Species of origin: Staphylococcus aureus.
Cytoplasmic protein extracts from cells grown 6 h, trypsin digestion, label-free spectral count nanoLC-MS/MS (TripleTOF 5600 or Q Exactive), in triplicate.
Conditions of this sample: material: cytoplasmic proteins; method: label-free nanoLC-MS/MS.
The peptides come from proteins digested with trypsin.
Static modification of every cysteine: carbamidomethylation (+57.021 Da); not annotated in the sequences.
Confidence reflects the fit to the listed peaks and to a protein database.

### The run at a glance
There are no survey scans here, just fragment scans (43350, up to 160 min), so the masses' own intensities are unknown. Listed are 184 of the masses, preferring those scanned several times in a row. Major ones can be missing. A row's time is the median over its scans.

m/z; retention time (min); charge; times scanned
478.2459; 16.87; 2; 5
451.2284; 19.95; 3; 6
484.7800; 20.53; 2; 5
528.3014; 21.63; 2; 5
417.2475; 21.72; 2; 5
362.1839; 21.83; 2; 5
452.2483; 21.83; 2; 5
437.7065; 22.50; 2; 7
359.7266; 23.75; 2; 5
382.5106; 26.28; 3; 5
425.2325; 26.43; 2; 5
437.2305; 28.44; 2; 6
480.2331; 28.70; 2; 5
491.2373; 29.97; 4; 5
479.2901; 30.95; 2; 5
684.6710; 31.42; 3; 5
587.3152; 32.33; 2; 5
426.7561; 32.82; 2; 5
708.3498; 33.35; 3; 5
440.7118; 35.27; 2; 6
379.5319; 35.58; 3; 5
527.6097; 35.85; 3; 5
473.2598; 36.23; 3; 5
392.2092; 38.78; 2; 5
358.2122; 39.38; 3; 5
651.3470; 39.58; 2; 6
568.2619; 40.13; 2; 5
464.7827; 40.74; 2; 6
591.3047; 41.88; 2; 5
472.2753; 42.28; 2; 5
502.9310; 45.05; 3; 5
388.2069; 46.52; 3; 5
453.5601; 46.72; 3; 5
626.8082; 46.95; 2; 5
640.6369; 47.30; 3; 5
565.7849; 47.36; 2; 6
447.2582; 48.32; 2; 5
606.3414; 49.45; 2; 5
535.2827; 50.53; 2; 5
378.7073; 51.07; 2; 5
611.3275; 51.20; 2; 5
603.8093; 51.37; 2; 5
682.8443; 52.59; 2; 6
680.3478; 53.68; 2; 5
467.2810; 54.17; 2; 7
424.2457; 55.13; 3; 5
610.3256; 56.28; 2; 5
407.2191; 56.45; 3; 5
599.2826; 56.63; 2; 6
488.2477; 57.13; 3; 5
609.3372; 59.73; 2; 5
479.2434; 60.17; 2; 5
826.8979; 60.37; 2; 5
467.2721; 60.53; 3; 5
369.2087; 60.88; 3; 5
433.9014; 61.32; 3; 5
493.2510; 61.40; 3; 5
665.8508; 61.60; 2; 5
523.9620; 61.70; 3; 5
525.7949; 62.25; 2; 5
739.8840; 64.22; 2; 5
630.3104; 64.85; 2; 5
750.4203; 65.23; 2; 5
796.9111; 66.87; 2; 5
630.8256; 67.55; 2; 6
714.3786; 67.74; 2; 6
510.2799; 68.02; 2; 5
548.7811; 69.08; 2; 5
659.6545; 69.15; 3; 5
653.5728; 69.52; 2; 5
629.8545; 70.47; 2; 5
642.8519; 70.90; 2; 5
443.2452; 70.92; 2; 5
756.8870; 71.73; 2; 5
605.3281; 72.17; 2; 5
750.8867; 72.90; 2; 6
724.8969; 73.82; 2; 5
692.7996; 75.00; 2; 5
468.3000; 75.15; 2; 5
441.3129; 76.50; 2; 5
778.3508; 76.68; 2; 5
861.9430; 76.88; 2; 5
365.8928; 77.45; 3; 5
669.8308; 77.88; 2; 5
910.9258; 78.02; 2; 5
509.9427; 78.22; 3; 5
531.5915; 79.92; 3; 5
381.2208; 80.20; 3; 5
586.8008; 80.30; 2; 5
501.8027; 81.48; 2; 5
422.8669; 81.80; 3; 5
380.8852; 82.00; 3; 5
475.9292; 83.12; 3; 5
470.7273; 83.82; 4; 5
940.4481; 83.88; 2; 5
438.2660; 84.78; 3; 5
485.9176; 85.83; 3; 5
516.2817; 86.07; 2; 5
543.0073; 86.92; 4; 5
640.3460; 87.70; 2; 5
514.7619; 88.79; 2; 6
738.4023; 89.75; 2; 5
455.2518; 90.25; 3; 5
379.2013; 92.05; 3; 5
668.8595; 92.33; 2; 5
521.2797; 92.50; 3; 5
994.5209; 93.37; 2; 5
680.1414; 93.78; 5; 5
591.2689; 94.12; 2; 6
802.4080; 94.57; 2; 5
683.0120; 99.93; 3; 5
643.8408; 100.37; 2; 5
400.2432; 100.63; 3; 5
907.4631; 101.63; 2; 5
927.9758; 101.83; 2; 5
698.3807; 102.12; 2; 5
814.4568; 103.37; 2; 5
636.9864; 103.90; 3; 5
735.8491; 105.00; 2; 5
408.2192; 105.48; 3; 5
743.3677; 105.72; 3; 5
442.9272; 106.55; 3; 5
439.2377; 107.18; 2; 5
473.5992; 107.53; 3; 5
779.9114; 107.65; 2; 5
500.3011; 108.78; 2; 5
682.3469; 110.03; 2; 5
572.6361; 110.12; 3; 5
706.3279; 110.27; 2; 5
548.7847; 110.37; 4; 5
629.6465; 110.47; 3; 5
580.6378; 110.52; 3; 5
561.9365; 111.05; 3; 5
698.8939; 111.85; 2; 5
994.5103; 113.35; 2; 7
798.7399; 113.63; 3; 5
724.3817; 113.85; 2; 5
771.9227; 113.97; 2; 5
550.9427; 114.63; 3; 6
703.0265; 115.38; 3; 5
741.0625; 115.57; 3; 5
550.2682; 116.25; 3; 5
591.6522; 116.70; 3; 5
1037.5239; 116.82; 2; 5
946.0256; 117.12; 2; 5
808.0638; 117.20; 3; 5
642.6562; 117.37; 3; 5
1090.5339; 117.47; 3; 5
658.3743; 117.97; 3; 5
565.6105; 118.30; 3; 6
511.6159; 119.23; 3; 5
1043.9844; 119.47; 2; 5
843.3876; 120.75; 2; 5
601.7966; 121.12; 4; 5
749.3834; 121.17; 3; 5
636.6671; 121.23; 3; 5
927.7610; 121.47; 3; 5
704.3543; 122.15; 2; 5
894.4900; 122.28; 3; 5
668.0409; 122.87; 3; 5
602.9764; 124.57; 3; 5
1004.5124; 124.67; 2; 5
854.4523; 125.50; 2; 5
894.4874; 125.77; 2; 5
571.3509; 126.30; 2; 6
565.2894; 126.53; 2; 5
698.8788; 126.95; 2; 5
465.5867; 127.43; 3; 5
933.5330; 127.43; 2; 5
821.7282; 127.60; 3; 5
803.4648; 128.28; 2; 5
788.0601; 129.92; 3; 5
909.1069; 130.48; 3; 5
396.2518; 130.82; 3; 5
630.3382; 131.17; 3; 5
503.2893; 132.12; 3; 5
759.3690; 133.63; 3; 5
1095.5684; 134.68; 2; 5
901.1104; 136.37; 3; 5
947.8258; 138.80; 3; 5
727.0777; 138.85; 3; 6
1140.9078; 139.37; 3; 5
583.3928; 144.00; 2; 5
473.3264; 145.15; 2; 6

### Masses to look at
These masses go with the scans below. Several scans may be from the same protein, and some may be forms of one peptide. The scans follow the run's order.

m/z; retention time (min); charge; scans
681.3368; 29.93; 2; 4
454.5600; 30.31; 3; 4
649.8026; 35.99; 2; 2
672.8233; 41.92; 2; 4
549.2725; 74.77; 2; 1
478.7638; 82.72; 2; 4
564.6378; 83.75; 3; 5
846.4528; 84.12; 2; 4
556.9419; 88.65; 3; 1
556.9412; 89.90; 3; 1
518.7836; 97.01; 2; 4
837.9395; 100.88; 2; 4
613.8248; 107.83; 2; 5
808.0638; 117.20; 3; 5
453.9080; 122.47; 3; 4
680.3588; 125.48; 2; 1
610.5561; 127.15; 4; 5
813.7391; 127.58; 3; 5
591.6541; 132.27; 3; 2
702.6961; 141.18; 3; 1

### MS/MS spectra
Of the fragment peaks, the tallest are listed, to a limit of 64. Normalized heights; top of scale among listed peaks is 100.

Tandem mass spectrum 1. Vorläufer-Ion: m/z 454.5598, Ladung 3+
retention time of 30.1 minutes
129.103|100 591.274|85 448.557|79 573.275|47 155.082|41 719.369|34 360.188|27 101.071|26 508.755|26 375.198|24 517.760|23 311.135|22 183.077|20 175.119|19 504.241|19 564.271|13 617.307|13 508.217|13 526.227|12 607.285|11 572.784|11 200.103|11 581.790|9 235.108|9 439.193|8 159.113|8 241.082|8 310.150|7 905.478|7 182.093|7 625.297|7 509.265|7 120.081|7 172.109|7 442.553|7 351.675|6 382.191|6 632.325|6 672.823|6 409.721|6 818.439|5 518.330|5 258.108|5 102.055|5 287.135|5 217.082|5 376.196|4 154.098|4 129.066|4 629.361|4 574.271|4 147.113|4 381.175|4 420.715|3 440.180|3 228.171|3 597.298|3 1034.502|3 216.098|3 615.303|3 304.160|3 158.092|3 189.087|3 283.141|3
Peak identities: 101.071 (a1); 102.055 (immonium E); 158.092 (y1-NH3); 172.109 (a2); 175.119 (y1); 182.093 (b2-H2O); 183.077 (b2-NH3); 189.087 (int ES-CO); 200.103 (b2); 217.082 (int ES); 228.171 (int VK); 258.108 (int QE); 287.135 (y2-NH3); 304.160 (y2); 310.150 (b3-H2O); 311.135 (b3-NH3); 351.675 (y6-NH3^2+); 360.188 (y6^2+); 375.198 (y3); 409.721 (y7^2+); 420.715 (b8-H2O^2+); 439.193 (b4-H2O); 440.180 (b4-NH3); 448.557 (precursor-H2O^3+); 504.241 (y4); 508.755 (y9-H2O^2+); 517.760 (y9^2+); 526.227 (b5-H2O); 572.784 (y10-H2O^2+); 573.275 (y10-NH3^2+); 581.790 (y10^2+); 591.274 (y5); 617.307 (y11^2+); 625.297 (b6-H2O); 719.369 (y6); 818.439 (y7); 905.478 (y8); 1034.502 (y9)
Sequence: QAQESVKSEAER
Est. probability: 99%
Alternatives: n/a
From: Small ribosomal subunit protein uS2 (rpsB, P66543)

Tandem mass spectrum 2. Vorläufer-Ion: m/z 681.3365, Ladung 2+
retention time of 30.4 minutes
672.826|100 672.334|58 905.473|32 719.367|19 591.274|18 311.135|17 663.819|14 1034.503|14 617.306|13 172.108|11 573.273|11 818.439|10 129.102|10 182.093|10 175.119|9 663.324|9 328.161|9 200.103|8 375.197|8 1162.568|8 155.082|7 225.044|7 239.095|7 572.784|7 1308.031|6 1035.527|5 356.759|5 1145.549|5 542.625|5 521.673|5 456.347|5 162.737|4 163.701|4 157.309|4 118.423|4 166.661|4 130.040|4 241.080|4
Same neutral mass as scan 1, in a different charge state and at about the same time. Shared peaks include scan 1's y1, y3, y5, y6, y7, y8, y9 and y11^2+.
Peak identities: 172.108 (a2); 175.119 (y1); 182.093 (b2-H2O); 200.103 (b2); 311.135 (b3-NH3); 328.161 (b3); 375.197 (y3); 572.784 (y10-H2O^2+); 591.274 (y5); 617.306 (y11^2+); 672.334 (precursor-H2O^2+); 672.826 (precursor-NH3^2+); 719.367 (y6); 818.439 (y7); 905.473 (y8); 1034.503 (y9); 1145.549 (y10-NH3); 1162.568 (y10)
Sequence: QAQESVKSEAER
Est. probability: 99%
Alternatives: n/a
From: Small ribosomal subunit protein uS2 (rpsB, P66543)

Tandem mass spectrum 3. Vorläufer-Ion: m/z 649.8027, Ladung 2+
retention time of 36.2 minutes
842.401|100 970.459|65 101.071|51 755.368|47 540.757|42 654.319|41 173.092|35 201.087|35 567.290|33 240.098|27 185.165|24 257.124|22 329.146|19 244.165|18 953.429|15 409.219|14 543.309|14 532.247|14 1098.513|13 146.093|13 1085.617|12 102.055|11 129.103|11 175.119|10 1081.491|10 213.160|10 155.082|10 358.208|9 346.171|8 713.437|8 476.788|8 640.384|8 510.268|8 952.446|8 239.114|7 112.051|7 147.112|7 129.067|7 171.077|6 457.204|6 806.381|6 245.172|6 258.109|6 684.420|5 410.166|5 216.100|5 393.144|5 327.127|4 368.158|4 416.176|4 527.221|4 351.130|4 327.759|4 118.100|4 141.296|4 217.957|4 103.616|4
Peak identities: 101.071 (immonium Q); 102.055 (immonium E); 173.092 (a2); 175.119 (y1); 201.087 (b2); 216.100 (int QS); 240.098 (int EQ-H2O); 257.124 (int QQ); 258.109 (int EQ); 329.146 (b3); 409.219 (y3); 457.204 (b4); 510.268 (y4); 540.757 (y10-H2O^2+); 567.290 (y5); 654.319 (y6); 755.368 (y7); 842.401 (y8); 952.446 (y9-H2O); 953.429 (y9-NH3); 970.459 (y9); 1081.491 (y10-NH3); 1098.513 (y10)
Sequence: AEQQSTSGTSFR
Est. probability: 99%
Alternatives: n/a
From: Formimidoylglutamase (hutG, P63570)

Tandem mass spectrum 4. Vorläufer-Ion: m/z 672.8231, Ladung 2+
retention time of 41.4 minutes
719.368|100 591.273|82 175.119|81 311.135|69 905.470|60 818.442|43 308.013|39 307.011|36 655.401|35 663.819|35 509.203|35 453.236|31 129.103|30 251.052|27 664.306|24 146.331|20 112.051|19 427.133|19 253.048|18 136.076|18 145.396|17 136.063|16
Against scan 1, this peptide measures about 17.03 Da lighter. The peaks in common include that scan's y1, y5, y6, y7 and y8.
Peak identities: 175.119 (y1); 311.135 (b3); 453.236 (y8^2+); 509.203 (b5-H2O); 591.273 (y5); 663.819 (precursor-H2O^2+); 664.306 (precursor-NH3^2+); 719.368 (y6); 818.442 (y7); 905.470 (y8)
Sequence: [Gln->pyro-Glu]-QAQESVKSEAER
Est. probability: 99%
Alternatives: n/a
From: Small ribosomal subunit protein uS2 (rpsB, P66543)

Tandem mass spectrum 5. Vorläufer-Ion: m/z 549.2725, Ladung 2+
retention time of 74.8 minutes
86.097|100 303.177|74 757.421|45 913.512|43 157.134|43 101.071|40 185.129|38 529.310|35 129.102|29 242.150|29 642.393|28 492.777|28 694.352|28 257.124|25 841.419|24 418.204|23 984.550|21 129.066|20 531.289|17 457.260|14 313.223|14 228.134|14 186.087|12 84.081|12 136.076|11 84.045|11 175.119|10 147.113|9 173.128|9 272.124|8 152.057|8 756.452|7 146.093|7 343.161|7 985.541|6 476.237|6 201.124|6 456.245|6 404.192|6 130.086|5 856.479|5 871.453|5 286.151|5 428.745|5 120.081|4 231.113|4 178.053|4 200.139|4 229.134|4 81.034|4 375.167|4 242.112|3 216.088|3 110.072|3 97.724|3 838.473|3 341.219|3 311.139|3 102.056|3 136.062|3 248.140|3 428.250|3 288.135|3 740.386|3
Peak identities: 84.045 (immonium Q-NH3); 86.097 (immonium L/I); 101.071 (a2); 120.081 (immonium F); 129.066 (b2); 136.076 (immonium Y); 175.119 (y1); 186.087 (int GQ); 257.124 (b3); 286.151 (y2-NH3); 303.177 (y2); 311.139 (int FY); 404.192 (b4); 418.204 (y3); 531.289 (y4); 694.352 (y5); 841.419 (y6)
Sequence: AGQFYIN[Deamidated]QR
Est. probability: 99%
Alternatives: n/a
From: Small ribosomal subunit protein uS2 (rpsB, P66543)

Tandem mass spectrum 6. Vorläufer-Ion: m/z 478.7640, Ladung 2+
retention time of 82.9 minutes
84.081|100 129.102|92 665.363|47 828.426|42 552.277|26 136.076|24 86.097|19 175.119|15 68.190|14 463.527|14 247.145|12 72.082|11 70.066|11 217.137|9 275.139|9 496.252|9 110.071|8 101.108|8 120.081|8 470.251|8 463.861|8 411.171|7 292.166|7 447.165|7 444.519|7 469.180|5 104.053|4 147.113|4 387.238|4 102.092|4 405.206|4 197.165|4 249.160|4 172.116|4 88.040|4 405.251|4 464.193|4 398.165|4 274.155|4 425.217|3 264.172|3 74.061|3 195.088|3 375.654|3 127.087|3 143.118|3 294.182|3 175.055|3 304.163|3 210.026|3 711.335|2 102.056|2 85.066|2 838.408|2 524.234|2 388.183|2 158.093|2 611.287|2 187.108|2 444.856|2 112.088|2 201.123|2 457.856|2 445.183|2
Peak identities: 74.061 (immonium T); 84.081 (immonium K-NH3); 86.097 (immonium L/I); 101.108 (a1); 102.056 (immonium E); 112.088 (immonium R-NH3); 120.081 (immonium F); 136.076 (immonium Y); 158.093 (y1-NH3); 175.119 (y1); 264.172 (a2); 274.155 (b2-H2O); 275.139 (b2-NH3); 292.166 (b2); 304.163 (y2); 387.238 (b3-H2O); 388.183 (y3-NH3); 405.206 (y3); 405.251 (b3); 470.251 (precursor-NH3^2+); 552.277 (y4); 665.363 (y5); 828.426 (y6)
Sequence: KYIFTER
Est. probability: 99%
Alternatives: n/a
From: Small ribosomal subunit protein uS2 (rpsB, P66543)

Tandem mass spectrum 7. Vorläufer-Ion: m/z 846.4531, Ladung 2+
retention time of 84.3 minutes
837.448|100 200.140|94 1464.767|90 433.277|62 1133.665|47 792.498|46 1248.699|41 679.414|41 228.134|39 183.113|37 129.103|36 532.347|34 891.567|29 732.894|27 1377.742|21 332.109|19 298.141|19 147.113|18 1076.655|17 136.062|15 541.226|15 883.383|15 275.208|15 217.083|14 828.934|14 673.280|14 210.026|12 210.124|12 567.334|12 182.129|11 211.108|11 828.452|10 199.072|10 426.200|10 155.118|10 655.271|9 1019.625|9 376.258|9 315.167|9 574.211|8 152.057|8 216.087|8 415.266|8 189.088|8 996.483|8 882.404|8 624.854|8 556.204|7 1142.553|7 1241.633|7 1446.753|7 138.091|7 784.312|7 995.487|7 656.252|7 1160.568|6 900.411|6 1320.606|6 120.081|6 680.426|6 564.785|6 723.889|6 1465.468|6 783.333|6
Peak identities: 120.081 (immonium F); 129.103 (y1-H2O); 147.113 (y1); 189.088 (int SE-CO); 199.072 (int SE-H2O); 200.140 (a2); 210.124 (b2-H2O); 211.108 (b2-NH3); 217.083 (int SE); 228.134 (b2); 275.208 (y2); 298.141 (b3-NH3); 315.167 (b3); 332.109 (int SED); 376.258 (y3); 415.266 (y4-H2O); 426.200 (b4-H2O); 433.277 (y4); 532.347 (y5); 541.226 (b5-H2O); 567.334 (y11^2+); 624.854 (y12^2+); 655.271 (b7-H2O); 656.252 (b7-NH3); 673.280 (b7); 679.414 (y6); 723.889 (y14-H2O^2+); 732.894 (y14^2+); 783.333 (b8-H2O); 784.312 (b8-NH3); 792.498 (y7); 837.448 (precursor-H2O^2+); 882.404 (b9-H2O); 883.383 (b9-NH3); 891.567 (y8); 900.411 (b9); 995.487 (b10-H2O); 996.483 (b10-H2O 13C); 1019.625 (y9); 1076.655 (y10); 1133.665 (y11); 1142.553 (b11-H2O); 1160.568 (b11); 1241.633 (b12-H2O); 1248.699 (y12); 1377.742 (y13); 1446.753 (y14-H2O); 1464.767 (y14)
Sequence: QVSEDGGQVLFVGTKK
Est. probability: 99%
Alternatives: n/a
From: Small ribosomal subunit protein uS2 (rpsB, P66543)

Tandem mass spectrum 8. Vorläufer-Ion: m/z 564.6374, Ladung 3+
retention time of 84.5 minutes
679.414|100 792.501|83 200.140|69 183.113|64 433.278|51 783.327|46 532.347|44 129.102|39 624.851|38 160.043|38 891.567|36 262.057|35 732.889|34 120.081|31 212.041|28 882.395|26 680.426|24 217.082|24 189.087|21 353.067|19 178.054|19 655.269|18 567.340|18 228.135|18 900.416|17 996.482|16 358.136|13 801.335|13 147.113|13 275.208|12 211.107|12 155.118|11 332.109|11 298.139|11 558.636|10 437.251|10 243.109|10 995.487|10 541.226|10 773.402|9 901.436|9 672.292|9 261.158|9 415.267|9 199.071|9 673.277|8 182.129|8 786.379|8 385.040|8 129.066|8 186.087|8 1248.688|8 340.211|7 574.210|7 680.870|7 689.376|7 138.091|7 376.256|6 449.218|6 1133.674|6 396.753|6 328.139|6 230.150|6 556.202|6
The same neutral mass as scan 7, in a different charge state and at about the same time. The peaks in common include that scan's y6, y7, y8, y11, y11^2+, y12, y12^2+ and y14^2+.
Peak identities: 120.081 (immonium F); 129.102 (y1-H2O); 147.113 (y1); 186.087 (int GQ); 189.087 (int SE-CO); 199.071 (int SE-H2O); 200.140 (a2); 211.107 (b2-NH3); 217.082 (int SE); 228.135 (b2); 230.150 (int TK); 243.109 (int GGQ); 261.158 (int LF); 275.208 (y2); 298.139 (b3-NH3); 332.109 (int SED); 340.211 (y6^2+); 358.136 (int DGGQ); 376.256 (y3); 396.753 (y7^2+); 415.267 (y4-H2O); 433.278 (y4); 532.347 (y5); 541.226 (b5-H2O); 558.636 (precursor-H2O^3+); 567.340 (y11^2+); 624.851 (y12^2+); 655.269 (b7-H2O); 673.277 (b7); 679.414 (y6); 689.376 (y13^2+); 732.889 (y14^2+); 773.402 (b15^2+); 783.327 (b8-H2O); 792.501 (y7); 801.335 (b8); 882.395 (b9-H2O); 891.567 (y8); 900.416 (b9); 995.487 (b10-H2O); 1133.674 (y11); 1248.688 (y12)
Sequence: QVSEDGGQVLFVGTKK
Est. probability: 99%
Alternatives: n/a
From: Small ribosomal subunit protein uS2 (rpsB, P66543)

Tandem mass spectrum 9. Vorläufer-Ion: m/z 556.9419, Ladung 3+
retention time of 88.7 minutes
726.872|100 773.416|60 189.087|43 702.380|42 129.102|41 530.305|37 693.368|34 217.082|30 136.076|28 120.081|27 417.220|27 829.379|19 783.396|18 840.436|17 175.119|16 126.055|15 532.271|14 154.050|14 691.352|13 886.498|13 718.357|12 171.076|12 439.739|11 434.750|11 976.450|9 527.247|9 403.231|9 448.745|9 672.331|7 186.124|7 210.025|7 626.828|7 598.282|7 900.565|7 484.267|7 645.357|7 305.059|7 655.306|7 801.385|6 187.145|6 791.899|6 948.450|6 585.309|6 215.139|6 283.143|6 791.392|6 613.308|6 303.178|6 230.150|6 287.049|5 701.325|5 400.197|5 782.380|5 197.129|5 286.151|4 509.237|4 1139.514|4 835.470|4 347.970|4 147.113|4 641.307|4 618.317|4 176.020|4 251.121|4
Peak identities: 120.081 (immonium F); 136.076 (immonium Y); 175.119 (y1); 189.087 (a2); 217.082 (b2); 286.151 (y2-NH3); 303.178 (y2); 400.197 (y3-NH3); 417.220 (y3); 530.305 (y4); 618.317 (y10-NH3^2+); 626.828 (y10^2+); 691.352 (y11^2+); 693.368 (y5); 701.325 (b7); 718.357 (y12-NH3^2+); 726.872 (y12^2+); 782.380 (y13-H2O^2+); 791.392 (y13^2+); 791.899 (y13^2+ 13C); 801.385 (a8); 829.379 (b8); 840.436 (y6); 948.450 (a9); 976.450 (b9); 1139.514 (b10)
Sequence: SEAERAGQFYINQR
Est. probability: 99%
Alternatives: n/a
From: Small ribosomal subunit protein uS2 (rpsB, P66543)

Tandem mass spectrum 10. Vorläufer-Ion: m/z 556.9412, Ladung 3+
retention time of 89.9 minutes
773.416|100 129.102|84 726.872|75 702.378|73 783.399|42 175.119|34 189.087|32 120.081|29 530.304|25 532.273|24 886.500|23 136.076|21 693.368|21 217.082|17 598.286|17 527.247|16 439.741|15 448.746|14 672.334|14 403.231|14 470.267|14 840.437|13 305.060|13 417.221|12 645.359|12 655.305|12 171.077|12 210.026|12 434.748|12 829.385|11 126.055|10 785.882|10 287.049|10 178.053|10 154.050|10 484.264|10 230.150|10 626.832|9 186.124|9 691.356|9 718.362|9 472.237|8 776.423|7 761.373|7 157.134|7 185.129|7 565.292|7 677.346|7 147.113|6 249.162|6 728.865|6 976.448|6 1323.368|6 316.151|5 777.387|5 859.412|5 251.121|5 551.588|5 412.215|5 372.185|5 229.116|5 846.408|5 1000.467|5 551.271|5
The same precursor as scan 9. Recurring here: that scan's y1, y3, y4, y5, y6, y10^2+, y11^2+ and y12^2+.
Peak identities: 120.081 (immonium F); 136.076 (immonium Y); 175.119 (y1); 189.087 (a2); 217.082 (b2); 417.221 (y3); 530.304 (y4); 551.271 (precursor-NH3^3+); 626.832 (y10^2+); 691.356 (y11^2+); 693.368 (y5); 718.362 (y12-NH3^2+); 726.872 (y12^2+); 829.385 (b8); 840.437 (y6); 976.448 (b9)
Sequence: SEAERAGQFYINQR
Est. probability: 99%
Alternatives: n/a
From: Small ribosomal subunit protein uS2 (rpsB, P66543)

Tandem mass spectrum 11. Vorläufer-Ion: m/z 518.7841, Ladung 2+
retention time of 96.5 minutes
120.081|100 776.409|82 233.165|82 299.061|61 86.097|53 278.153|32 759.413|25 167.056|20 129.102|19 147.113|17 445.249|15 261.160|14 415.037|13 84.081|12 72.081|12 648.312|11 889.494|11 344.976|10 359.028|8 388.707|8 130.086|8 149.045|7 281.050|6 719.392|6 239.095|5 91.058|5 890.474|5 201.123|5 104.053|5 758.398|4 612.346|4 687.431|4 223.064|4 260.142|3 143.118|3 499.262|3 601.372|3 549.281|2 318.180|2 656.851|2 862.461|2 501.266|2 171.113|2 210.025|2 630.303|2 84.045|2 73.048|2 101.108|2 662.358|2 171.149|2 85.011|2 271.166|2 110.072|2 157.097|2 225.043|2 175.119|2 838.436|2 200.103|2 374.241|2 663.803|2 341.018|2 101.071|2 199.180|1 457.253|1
Peak identities: 84.081 (immonium K-NH3); 86.097 (immonium L/I); 101.108 (immonium K); 104.053 (immonium M); 120.081 (immonium F); 129.102 (y1-H2O); 130.086 (y1-NH3); 143.118 (int LG-CO); 147.113 (y1); 171.113 (int LG); 233.165 (a2); 260.142 (y2-H2O); 261.160 (b2); 278.153 (y2); 318.180 (b3); 388.707 (y7^2+); 445.249 (y8^2+); 549.281 (y4); 719.392 (y6); 758.398 (y7-H2O); 759.413 (b7); 776.409 (y7); 889.494 (y8)
Sequence: FLGGIRDMK
Est. probability: 99%
Alternatives: n/a
From: Small ribosomal subunit protein uS2 (rpsB, P66543)

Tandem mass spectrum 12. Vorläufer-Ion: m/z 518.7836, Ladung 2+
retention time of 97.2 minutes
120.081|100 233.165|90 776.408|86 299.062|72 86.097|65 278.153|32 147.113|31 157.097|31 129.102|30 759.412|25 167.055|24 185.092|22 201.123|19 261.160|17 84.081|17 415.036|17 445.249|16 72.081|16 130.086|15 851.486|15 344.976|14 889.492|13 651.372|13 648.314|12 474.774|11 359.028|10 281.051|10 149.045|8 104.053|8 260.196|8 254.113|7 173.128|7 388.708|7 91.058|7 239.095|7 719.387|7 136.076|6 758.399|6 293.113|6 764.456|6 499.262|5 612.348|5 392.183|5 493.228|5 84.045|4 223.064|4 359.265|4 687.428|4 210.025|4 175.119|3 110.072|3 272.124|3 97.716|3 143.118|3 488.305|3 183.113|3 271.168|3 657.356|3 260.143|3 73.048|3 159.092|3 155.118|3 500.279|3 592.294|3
The same precursor as scan 11. The peaks in common include scan 11's b7, y1, y2, y6, y7, y7^2+, y8 and y8^2+.
Peak identities: 84.081 (immonium K-NH3); 86.097 (immonium L/I); 104.053 (immonium M); 120.081 (immonium F); 129.102 (y1-H2O); 130.086 (y1-NH3); 147.113 (y1); 233.165 (a2); 260.143 (y2-H2O); 261.160 (b2); 278.153 (y2); 388.708 (y7^2+); 445.249 (y8^2+); 719.387 (y6); 758.399 (y7-H2O); 759.412 (b7); 776.408 (y7); 889.492 (y8)
Sequence: FLGGIRDMK
Est. probability: 99%
Alternatives: n/a
From: Small ribosomal subunit protein uS2 (rpsB, P66543)

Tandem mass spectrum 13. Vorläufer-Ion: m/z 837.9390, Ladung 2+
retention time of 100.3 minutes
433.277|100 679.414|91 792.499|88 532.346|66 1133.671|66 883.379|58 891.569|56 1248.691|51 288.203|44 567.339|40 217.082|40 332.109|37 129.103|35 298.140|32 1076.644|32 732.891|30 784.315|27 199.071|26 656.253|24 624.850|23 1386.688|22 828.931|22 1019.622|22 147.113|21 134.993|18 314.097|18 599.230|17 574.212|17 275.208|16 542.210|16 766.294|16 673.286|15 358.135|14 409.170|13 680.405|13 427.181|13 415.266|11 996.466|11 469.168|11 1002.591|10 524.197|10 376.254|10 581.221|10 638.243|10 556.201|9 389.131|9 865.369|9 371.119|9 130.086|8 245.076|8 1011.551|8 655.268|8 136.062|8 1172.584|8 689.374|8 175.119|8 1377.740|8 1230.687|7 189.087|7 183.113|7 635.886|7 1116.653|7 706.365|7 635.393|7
Compared with scan 8, the neutral mass is about 17.03 Da lighter. Recurring here: scan 8's y7, y8, y11, y11^2+, y12, y12^2+, y13^2+ and y14^2+. Shifted by that mass: scan 8's b7 to 656.253, b8 to 784.315, b9 to 883.379.
Peak identities: 129.103 (y1-H2O); 130.086 (y1-NH3); 147.113 (y1); 183.113 (a2); 189.087 (int SE-CO); 199.071 (int SE-H2O); 217.082 (int SE); 245.076 (int ED); 275.208 (y2); 298.140 (b3); 314.097 (int SED-H2O); 332.109 (int SED); 358.135 (int DGGQ); 376.254 (y3); 389.131 (int SEDG); 409.170 (b4-H2O); 415.266 (y4-H2O); 427.181 (b4); 433.277 (y4); 524.197 (b5-H2O); 532.346 (y5); 542.210 (b5); 567.339 (y11^2+); 581.221 (b6-H2O); 599.230 (b6); 624.850 (y12^2+); 638.243 (b7-H2O); 656.253 (b7); 679.414 (y6); 689.374 (y13^2+); 732.891 (y14^2+); 766.294 (b8-H2O); 784.315 (b8); 792.499 (y7); 828.931 (precursor-H2O^2+); 865.369 (b9-H2O); 883.379 (b9); 891.569 (y8); 996.466 (b10); 1002.591 (y9-NH3); 1019.622 (y9); 1076.644 (y10); 1116.653 (y11-NH3); 1133.671 (y11); 1230.687 (y12-H2O); 1248.691 (y12); 1377.740 (y13)
Sequence: [Gln->pyro-Glu]-QVSEDGGQVLFVGTKK
Est. probability: 99%
Alternatives: n/a
From: Small ribosomal subunit protein uS2 (rpsB, P66543)

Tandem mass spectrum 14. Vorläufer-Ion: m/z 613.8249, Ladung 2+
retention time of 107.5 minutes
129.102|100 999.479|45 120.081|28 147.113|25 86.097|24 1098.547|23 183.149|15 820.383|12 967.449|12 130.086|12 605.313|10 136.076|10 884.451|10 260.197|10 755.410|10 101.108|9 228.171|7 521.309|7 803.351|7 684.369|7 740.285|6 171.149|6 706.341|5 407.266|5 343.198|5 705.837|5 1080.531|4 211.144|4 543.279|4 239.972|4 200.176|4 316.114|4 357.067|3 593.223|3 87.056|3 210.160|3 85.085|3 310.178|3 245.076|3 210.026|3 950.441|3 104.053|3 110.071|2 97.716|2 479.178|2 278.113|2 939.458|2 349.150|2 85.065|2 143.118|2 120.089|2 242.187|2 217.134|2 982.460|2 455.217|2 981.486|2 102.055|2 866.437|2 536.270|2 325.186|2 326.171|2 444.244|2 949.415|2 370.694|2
Peak identities: 86.097 (immonium L/I); 87.056 (immonium N); 101.108 (a1); 102.055 (immonium E); 120.081 (immonium F); 129.102 (y1-H2O); 130.086 (y1-NH3); 136.076 (immonium Y); 147.113 (y1); 200.176 (a2); 210.160 (b2-H2O); 211.144 (b2-NH3); 228.171 (b2); 242.187 (y2-H2O); 245.076 (int DE); 260.197 (y2); 278.113 (int YN); 316.114 (int DEA); 325.186 (b3-H2O); 326.171 (b3-NH3); 343.198 (b3); 349.150 (int AYN); 407.266 (y3); 455.217 (b4-NH3); 479.178 (int DEAY); 521.309 (y4); 543.279 (b5); 605.313 (precursor-NH3^2+); 684.369 (y5); 706.341 (b6); 755.410 (y6); 803.351 (b7-NH3); 820.383 (b7); 866.437 (y7-H2O); 884.451 (y7); 939.458 (a8); 967.449 (b8); 982.460 (y8-NH3); 999.479 (y8); 1080.531 (b9); 1098.547 (y9)
Sequence: KVDEAYNFLK
Est. probability: 99%
Alternatives: n/a
From: Small ribosomal subunit protein uS2 (rpsB, P66543)

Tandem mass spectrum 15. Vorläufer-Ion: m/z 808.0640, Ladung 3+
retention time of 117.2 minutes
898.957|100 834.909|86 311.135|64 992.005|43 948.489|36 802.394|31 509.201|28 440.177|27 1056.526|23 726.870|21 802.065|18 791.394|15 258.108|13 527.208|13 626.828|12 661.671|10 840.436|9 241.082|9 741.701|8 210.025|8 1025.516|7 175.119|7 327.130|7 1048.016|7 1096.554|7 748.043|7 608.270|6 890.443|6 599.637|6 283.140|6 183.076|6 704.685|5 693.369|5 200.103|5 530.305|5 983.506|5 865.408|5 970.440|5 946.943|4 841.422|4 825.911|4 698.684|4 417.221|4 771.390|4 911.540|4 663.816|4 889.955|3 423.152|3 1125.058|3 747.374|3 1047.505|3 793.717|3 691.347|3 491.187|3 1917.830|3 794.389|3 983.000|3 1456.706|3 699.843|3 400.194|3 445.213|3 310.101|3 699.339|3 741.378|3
Relative to scan 4, the neutral mass is about 1077.54 Da heavier. The peaks in common include scan 4's b3 and y1. Shifted by that mass, divided by the ion's charge: that scan's y8^2+ to 992.005 (y17^2+ here).
Peak identities: 175.119 (y1); 183.076 (b2); 200.103 (int AQ); 258.108 (int QE); 283.140 (a3); 311.135 (b3); 400.194 (y3-NH3); 417.221 (y3); 423.152 (b4-NH3); 440.177 (b4); 509.201 (b5-H2O); 527.208 (b5); 530.305 (y4); 608.270 (b6-H2O); 626.828 (y10^2+); 663.816 (b12^2+); 691.347 (y11^2+); 693.369 (y5); 699.339 (b13^2+); 699.843 (b13^2+ 13C); 704.685 (y18^3+); 726.870 (y12^2+); 747.374 (y19^3+); 791.394 (y13^2+); 802.065 (precursor-H2O^3+); 802.394 (precursor-NH3^3+); 834.909 (y14^2+); 840.436 (y6); 865.408 (b16^2+); 889.955 (y15-H2O^2+); 890.443 (y15-NH3^2+); 898.957 (y15^2+); 946.943 (b17^2+); 948.489 (y16^2+); 970.440 (b9); 983.000 (y17-H2O^2+); 983.506 (y17-H2O^2+ 13C); 992.005 (y17^2+); 1025.516 (y8); 1048.016 (y18-NH3^2+); 1056.526 (y18^2+); 1096.554 (y9)
Sequence: [Gln->pyro-Glu]-QAQESVKSEAERAGQFYINQR
Est. probability: 99%
Alternatives: n/a
From: Small ribosomal subunit protein uS2 (rpsB, P66543)

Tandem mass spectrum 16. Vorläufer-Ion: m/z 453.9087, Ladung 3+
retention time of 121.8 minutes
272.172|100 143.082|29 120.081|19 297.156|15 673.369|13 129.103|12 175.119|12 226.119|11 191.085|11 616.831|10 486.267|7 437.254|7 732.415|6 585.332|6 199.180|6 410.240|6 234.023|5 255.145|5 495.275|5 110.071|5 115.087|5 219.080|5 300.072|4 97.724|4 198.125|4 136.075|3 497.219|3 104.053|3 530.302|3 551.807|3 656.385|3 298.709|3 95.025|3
Peak identities: 104.053 (immonium M); 120.081 (immonium F); 175.119 (y1); 191.085 (a2); 198.125 (int PQ-CO); 219.080 (b2); 226.119 (int PQ); 255.145 (y2-NH3); 272.172 (y2); 297.156 (int PQA); 410.240 (int PQAL); 486.267 (y4); 497.219 (b5-H2O); 585.332 (y5)
Sequence: SMPQALFVVDPR
Est. probability: 99%
Alternatives: n/a
From: Small ribosomal subunit protein uS2 (rpsB, P66543)

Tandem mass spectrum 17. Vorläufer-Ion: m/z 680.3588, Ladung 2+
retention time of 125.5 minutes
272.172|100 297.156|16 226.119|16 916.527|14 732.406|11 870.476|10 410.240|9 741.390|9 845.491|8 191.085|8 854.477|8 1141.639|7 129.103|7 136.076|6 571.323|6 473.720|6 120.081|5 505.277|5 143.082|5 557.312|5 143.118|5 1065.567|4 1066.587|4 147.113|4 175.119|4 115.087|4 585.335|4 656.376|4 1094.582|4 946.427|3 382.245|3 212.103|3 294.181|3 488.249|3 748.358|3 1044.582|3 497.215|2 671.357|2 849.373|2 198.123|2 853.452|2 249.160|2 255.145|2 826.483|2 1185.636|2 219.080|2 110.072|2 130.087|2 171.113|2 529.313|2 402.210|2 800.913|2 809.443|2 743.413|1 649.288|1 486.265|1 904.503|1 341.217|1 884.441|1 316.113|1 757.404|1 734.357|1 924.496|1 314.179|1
The same neutral mass as scan 16, in a different charge state, but 4 min later. Recurring here: that scan's b2, y1, y2, y4 and y5.
Peak identities: 120.081 (immonium F); 175.119 (y1); 191.085 (a2); 198.123 (int PQ-CO); 219.080 (b2); 226.119 (int PQ); 255.145 (y2-NH3); 272.172 (y2); 297.156 (int PQA); 410.240 (int PQAL); 486.265 (y4); 497.215 (b5-H2O); 557.312 (int PQALF); 571.323 (y10^2+); 585.335 (y5); 656.376 (int PQALFV); 671.357 (precursor-H2O^2+); 732.406 (y6); 845.491 (y7); 916.527 (y8); 1044.582 (y9); 1141.639 (y10)
Sequence: SMPQALFVVDPR
Est. probability: 99%
Alternatives: n/a
From: Small ribosomal subunit protein uS2 (rpsB, P66543)

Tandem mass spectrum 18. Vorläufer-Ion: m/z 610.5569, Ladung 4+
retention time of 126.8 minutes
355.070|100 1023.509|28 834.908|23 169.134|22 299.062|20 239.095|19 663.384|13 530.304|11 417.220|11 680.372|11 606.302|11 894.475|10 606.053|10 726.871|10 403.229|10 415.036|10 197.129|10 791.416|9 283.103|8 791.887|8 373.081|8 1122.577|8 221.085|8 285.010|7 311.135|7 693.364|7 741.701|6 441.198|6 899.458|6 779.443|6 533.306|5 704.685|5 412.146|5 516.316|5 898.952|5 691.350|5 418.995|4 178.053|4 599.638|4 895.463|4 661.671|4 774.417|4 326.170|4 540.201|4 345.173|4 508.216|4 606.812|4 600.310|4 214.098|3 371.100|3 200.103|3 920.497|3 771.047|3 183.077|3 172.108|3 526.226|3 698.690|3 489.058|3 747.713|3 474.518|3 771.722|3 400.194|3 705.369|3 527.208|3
Relative to scan 15, this peptide measures about 17.03 Da heavier. The peaks in common include that scan's y3, y4, y5, y11^2+, y12^2+, y14^2+, y15^2+ and y18^3+. Moved by the same mass: that scan's b2 to 200.103.
Peak identities: 172.108 (a2); 183.077 (b2-NH3); 200.103 (b2); 311.135 (b3-NH3); 345.173 (int KSE); 400.194 (y3-NH3); 417.220 (y3); 526.226 (b5-H2O); 527.208 (b5-NH3); 530.304 (y4); 599.638 (y15^3+); 606.053 (precursor-H2O^4+); 606.302 (precursor-NH3^4+); 661.671 (y17^3+); 691.350 (y11^2+); 693.364 (y5); 704.685 (y18^3+); 726.871 (y12^2+); 771.047 (y20^3+); 834.908 (y14^2+); 898.952 (y15^2+); 899.458 (y15^2+ 13C)
Sequence: QAQESVKSEAERAGQFYINQR
Est. probability: 99%
Alternatives: n/a
From: Small ribosomal subunit protein uS2 (rpsB, P66543)

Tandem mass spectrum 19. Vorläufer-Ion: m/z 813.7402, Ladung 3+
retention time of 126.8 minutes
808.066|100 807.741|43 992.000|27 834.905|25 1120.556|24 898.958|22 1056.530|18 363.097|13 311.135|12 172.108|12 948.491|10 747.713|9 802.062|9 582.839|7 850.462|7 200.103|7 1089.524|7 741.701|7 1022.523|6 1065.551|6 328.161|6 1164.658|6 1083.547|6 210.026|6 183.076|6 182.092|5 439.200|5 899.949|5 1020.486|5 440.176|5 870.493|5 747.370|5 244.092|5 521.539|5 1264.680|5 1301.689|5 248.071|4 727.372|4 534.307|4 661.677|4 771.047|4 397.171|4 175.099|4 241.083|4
Same neutral mass as scan 18, at another charge and at about the same time. The peaks in common include scan 18's b2, y14^2+, y15^2+ and y20^3+.
Peak identities: 172.108 (a2); 182.092 (b2-H2O); 183.076 (b2-NH3); 200.103 (b2); 311.135 (b3-NH3); 328.161 (b3); 439.200 (int QFY); 440.176 (b4-NH3); 747.370 (y19^3+); 771.047 (y20^3+); 807.741 (precursor-H2O^3+); 808.066 (precursor-NH3^3+); 834.905 (y14^2+); 898.958 (y15^2+); 948.491 (y16^2+); 992.000 (y17^2+); 1056.530 (y18^2+); 1120.556 (y19^2+)
Sequence: QAQESVKSEAERAGQFYINQR
Est. probability: 90%
Alternatives: n/a
From: Small ribosomal subunit protein uS2 (rpsB, P66543)

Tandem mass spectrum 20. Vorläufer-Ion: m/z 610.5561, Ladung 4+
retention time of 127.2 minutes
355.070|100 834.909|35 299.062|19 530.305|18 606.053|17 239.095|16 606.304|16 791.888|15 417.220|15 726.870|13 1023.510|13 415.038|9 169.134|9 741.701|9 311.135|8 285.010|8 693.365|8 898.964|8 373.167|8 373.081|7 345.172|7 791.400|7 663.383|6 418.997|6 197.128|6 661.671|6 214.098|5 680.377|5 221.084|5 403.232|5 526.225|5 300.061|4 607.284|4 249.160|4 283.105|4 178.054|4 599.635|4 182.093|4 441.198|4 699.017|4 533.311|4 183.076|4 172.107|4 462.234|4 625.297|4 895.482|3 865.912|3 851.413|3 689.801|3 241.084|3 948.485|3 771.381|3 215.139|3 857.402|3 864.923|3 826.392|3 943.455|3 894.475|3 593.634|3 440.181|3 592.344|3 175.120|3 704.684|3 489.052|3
The same precursor as scan 18 and at about the same time. Shared peaks include scan 18's y4, y5, y12^2+, y14^2+, y15^2+, y15^3+, y17^3+ and y18^3+.
Peak identities: 172.107 (a2); 175.120 (y1); 182.093 (b2-H2O); 183.076 (b2-NH3); 311.135 (b3-NH3); 417.220 (y3); 440.181 (b4-NH3); 526.225 (b5-H2O); 530.305 (y4); 599.635 (y15^3+); 606.053 (precursor-H2O^4+); 606.304 (precursor-NH3^4+); 625.297 (b6-H2O); 661.671 (y17^3+); 693.365 (y5); 704.684 (y18^3+); 726.870 (y12^2+); 791.400 (y13^2+); 791.888 (b15-NH3^2+); 826.392 (y14-NH3^2+); 834.909 (y14^2+); 864.923 (b16-H2O^2+); 898.964 (y15^2+); 948.485 (y16^2+)
Sequence: QAQESVKSEAERAGQFYINQR
Est. probability: 99%
Alternatives: n/a
From: Small ribosomal subunit protein uS2 (rpsB, P66543)

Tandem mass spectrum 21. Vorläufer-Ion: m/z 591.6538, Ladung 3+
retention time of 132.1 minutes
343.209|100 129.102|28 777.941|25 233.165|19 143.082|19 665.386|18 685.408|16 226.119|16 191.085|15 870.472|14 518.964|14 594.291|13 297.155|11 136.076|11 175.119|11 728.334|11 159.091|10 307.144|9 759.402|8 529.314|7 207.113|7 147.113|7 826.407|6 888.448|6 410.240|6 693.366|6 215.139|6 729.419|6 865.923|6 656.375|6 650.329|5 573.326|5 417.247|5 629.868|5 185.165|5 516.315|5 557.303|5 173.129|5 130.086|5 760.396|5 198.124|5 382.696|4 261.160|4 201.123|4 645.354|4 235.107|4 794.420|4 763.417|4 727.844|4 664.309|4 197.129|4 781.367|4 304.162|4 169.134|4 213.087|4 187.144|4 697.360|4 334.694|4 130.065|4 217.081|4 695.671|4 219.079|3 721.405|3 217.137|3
Relative to scan 16, the neutral mass is about 413.24 Da heavier. The peaks in common include scan 16's b2 and y1. Shifted by that mass: that scan's y2 to 685.408 (y5 here).
Peak identities: 175.119 (y1); 191.085 (a2); 219.079 (b2); 297.155 (int PQA); 304.162 (y2); 334.694 (y5-NH3^2+); 343.209 (y5^2+); 410.240 (int PQAL); 518.964 (y13^3+); 573.326 (y9^2+); 629.868 (y10^2+); 656.375 (y11-H2O^2+); 665.386 (y11^2+); 685.408 (y5); 729.419 (y12^2+); 777.941 (y13^2+)
Sequence: SMPQALFVVDPRKER
Est. probability: 99%
Alternatives: n/a
From: Small ribosomal subunit protein uS2 (rpsB, P66543)

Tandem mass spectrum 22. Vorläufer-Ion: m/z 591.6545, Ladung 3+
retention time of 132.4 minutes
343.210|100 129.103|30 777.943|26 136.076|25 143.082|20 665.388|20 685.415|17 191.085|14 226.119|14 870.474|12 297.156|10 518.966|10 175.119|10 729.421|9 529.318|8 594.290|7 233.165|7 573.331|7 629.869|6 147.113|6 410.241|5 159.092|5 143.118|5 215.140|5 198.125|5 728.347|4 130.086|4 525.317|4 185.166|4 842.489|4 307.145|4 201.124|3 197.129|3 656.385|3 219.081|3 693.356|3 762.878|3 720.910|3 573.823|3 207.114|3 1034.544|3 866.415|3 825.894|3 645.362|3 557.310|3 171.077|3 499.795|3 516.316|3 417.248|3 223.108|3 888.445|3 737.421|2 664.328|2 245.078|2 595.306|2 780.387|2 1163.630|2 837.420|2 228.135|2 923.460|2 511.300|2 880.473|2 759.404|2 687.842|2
The same precursor as scan 21 and at about the same time. Recurring here: that scan's y5, y5^2+, y9^2+, y10^2+, y11^2+, y12^2+, y13^2+ and y13^3+.
Peak identities: 175.119 (y1); 191.085 (a2); 198.125 (int PQ-CO); 219.081 (b2); 226.119 (int PQ); 297.156 (int PQA); 343.210 (y5^2+); 410.241 (int PQAL); 499.795 (y8^2+); 511.300 (int PRKE); 518.966 (y13^3+); 557.310 (int PQALF); 573.331 (y9^2+); 629.869 (y10^2+); 656.385 (y11-H2O^2+); 665.388 (y11^2+); 685.415 (y5); 720.910 (y12-NH3^2+); 729.421 (y12^2+); 777.943 (y13^2+)
Sequence: SMPQALFVVDPRKER
Est. probability: 99%
Alternatives: n/a
From: Small ribosomal subunit protein uS2 (rpsB, P66543)

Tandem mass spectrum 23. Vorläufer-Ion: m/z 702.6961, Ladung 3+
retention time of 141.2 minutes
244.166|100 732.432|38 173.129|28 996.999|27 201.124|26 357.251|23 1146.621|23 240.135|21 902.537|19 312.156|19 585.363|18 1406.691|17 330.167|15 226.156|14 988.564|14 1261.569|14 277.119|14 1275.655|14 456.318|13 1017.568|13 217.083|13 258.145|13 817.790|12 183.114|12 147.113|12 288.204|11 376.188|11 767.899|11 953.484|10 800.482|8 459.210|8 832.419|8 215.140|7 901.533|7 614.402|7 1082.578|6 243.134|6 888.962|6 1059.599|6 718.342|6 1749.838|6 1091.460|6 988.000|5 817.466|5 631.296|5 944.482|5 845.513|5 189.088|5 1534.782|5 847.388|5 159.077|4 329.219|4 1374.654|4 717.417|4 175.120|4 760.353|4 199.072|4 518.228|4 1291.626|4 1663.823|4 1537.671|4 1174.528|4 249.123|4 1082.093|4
Peak identities: 147.113 (y1); 173.129 (a2); 183.114 (b2-H2O); 189.088 (int SE-CO); 199.072 (int SE-H2O); 201.124 (b2); 215.140 (int EI-CO); 217.083 (int SE); 226.156 (y2-H2O); 240.135 (int EK-H2O); 243.134 (int EI); 244.166 (y2); 249.123 (int FE-CO); 258.145 (int EK); 277.119 (int FE); 312.156 (b3-H2O); 330.167 (b3); 357.251 (y3); 376.188 (int FEV); 456.318 (y4); 459.210 (int SEIE); 518.228 (int EKME); 585.363 (y5); 732.432 (y6); 767.899 (y13^2+); 832.419 (y14^2+); 845.513 (y7); 888.962 (y15^2+); 902.537 (y8); 944.482 (y16-H2O^2+); 953.484 (y16^2+); 988.000 (y17-H2O^2+); 996.999 (y17^2+); 1017.568 (y9); 1146.621 (y10); 1261.569 (b11); 1275.655 (y11); 1374.654 (b12); 1406.691 (y12); 1534.782 (y13); 1663.823 (y14); 1749.838 (b15)
Sequence: ISEIEKMEEDGLFEVLPK
Est. probability: 99%
Alternatives: n/a
From: Small ribosomal subunit protein uS2 (rpsB, P66543)

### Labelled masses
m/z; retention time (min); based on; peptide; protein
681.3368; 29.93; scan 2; QAQESVKSEAER; rpsB
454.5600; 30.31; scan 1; QAQESVKSEAER; rpsB
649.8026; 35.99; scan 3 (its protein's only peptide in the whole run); AEQQSTSGTSFR; hutG (rests on one peptide)
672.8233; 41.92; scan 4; [Gln->pyro-Glu]-QAQESVKSEAER; rpsB
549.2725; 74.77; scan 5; AGQFYIN[Deamidated]QR; rpsB
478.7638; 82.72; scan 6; KYIFTER; rpsB
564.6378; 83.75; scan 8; QVSEDGGQVLFVGTKK; rpsB
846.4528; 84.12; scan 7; QVSEDGGQVLFVGTKK; rpsB
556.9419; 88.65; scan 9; SEAERAGQFYINQR; rpsB
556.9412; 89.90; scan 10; SEAERAGQFYINQR; rpsB
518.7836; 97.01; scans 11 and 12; FLGGIRDMK; rpsB
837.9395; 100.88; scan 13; [Gln->pyro-Glu]-QVSEDGGQVLFVGTKK; rpsB
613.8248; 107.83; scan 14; KVDEAYNFLK; rpsB
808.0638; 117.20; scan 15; [Gln->pyro-Glu]-QAQESVKSEAERAGQFYINQR; rpsB
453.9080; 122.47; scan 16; SMPQALFVVDPR; rpsB
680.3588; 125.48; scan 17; SMPQALFVVDPR; rpsB
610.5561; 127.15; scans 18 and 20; QAQESVKSEAERAGQFYINQR; rpsB
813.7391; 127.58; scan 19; QAQESVKSEAERAGQFYINQR; rpsB
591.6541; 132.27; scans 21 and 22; SMPQALFVVDPRKER; rpsB
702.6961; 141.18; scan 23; ISEIEKMEEDGLFEVLPK; rpsB

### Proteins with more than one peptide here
- Scans 1, 2, 4, 5, 6, 7, 8, 9, 10, 11, 12, 13, 14, 15, 16, 17, 18, 19, 20, 21, 22 and 23: 11 peptides of Small ribosomal subunit protein uS2 (rpsB, P66543). These scans cover residues 29-35, 49-95, 114-131 and 147-170 of its 255 residues.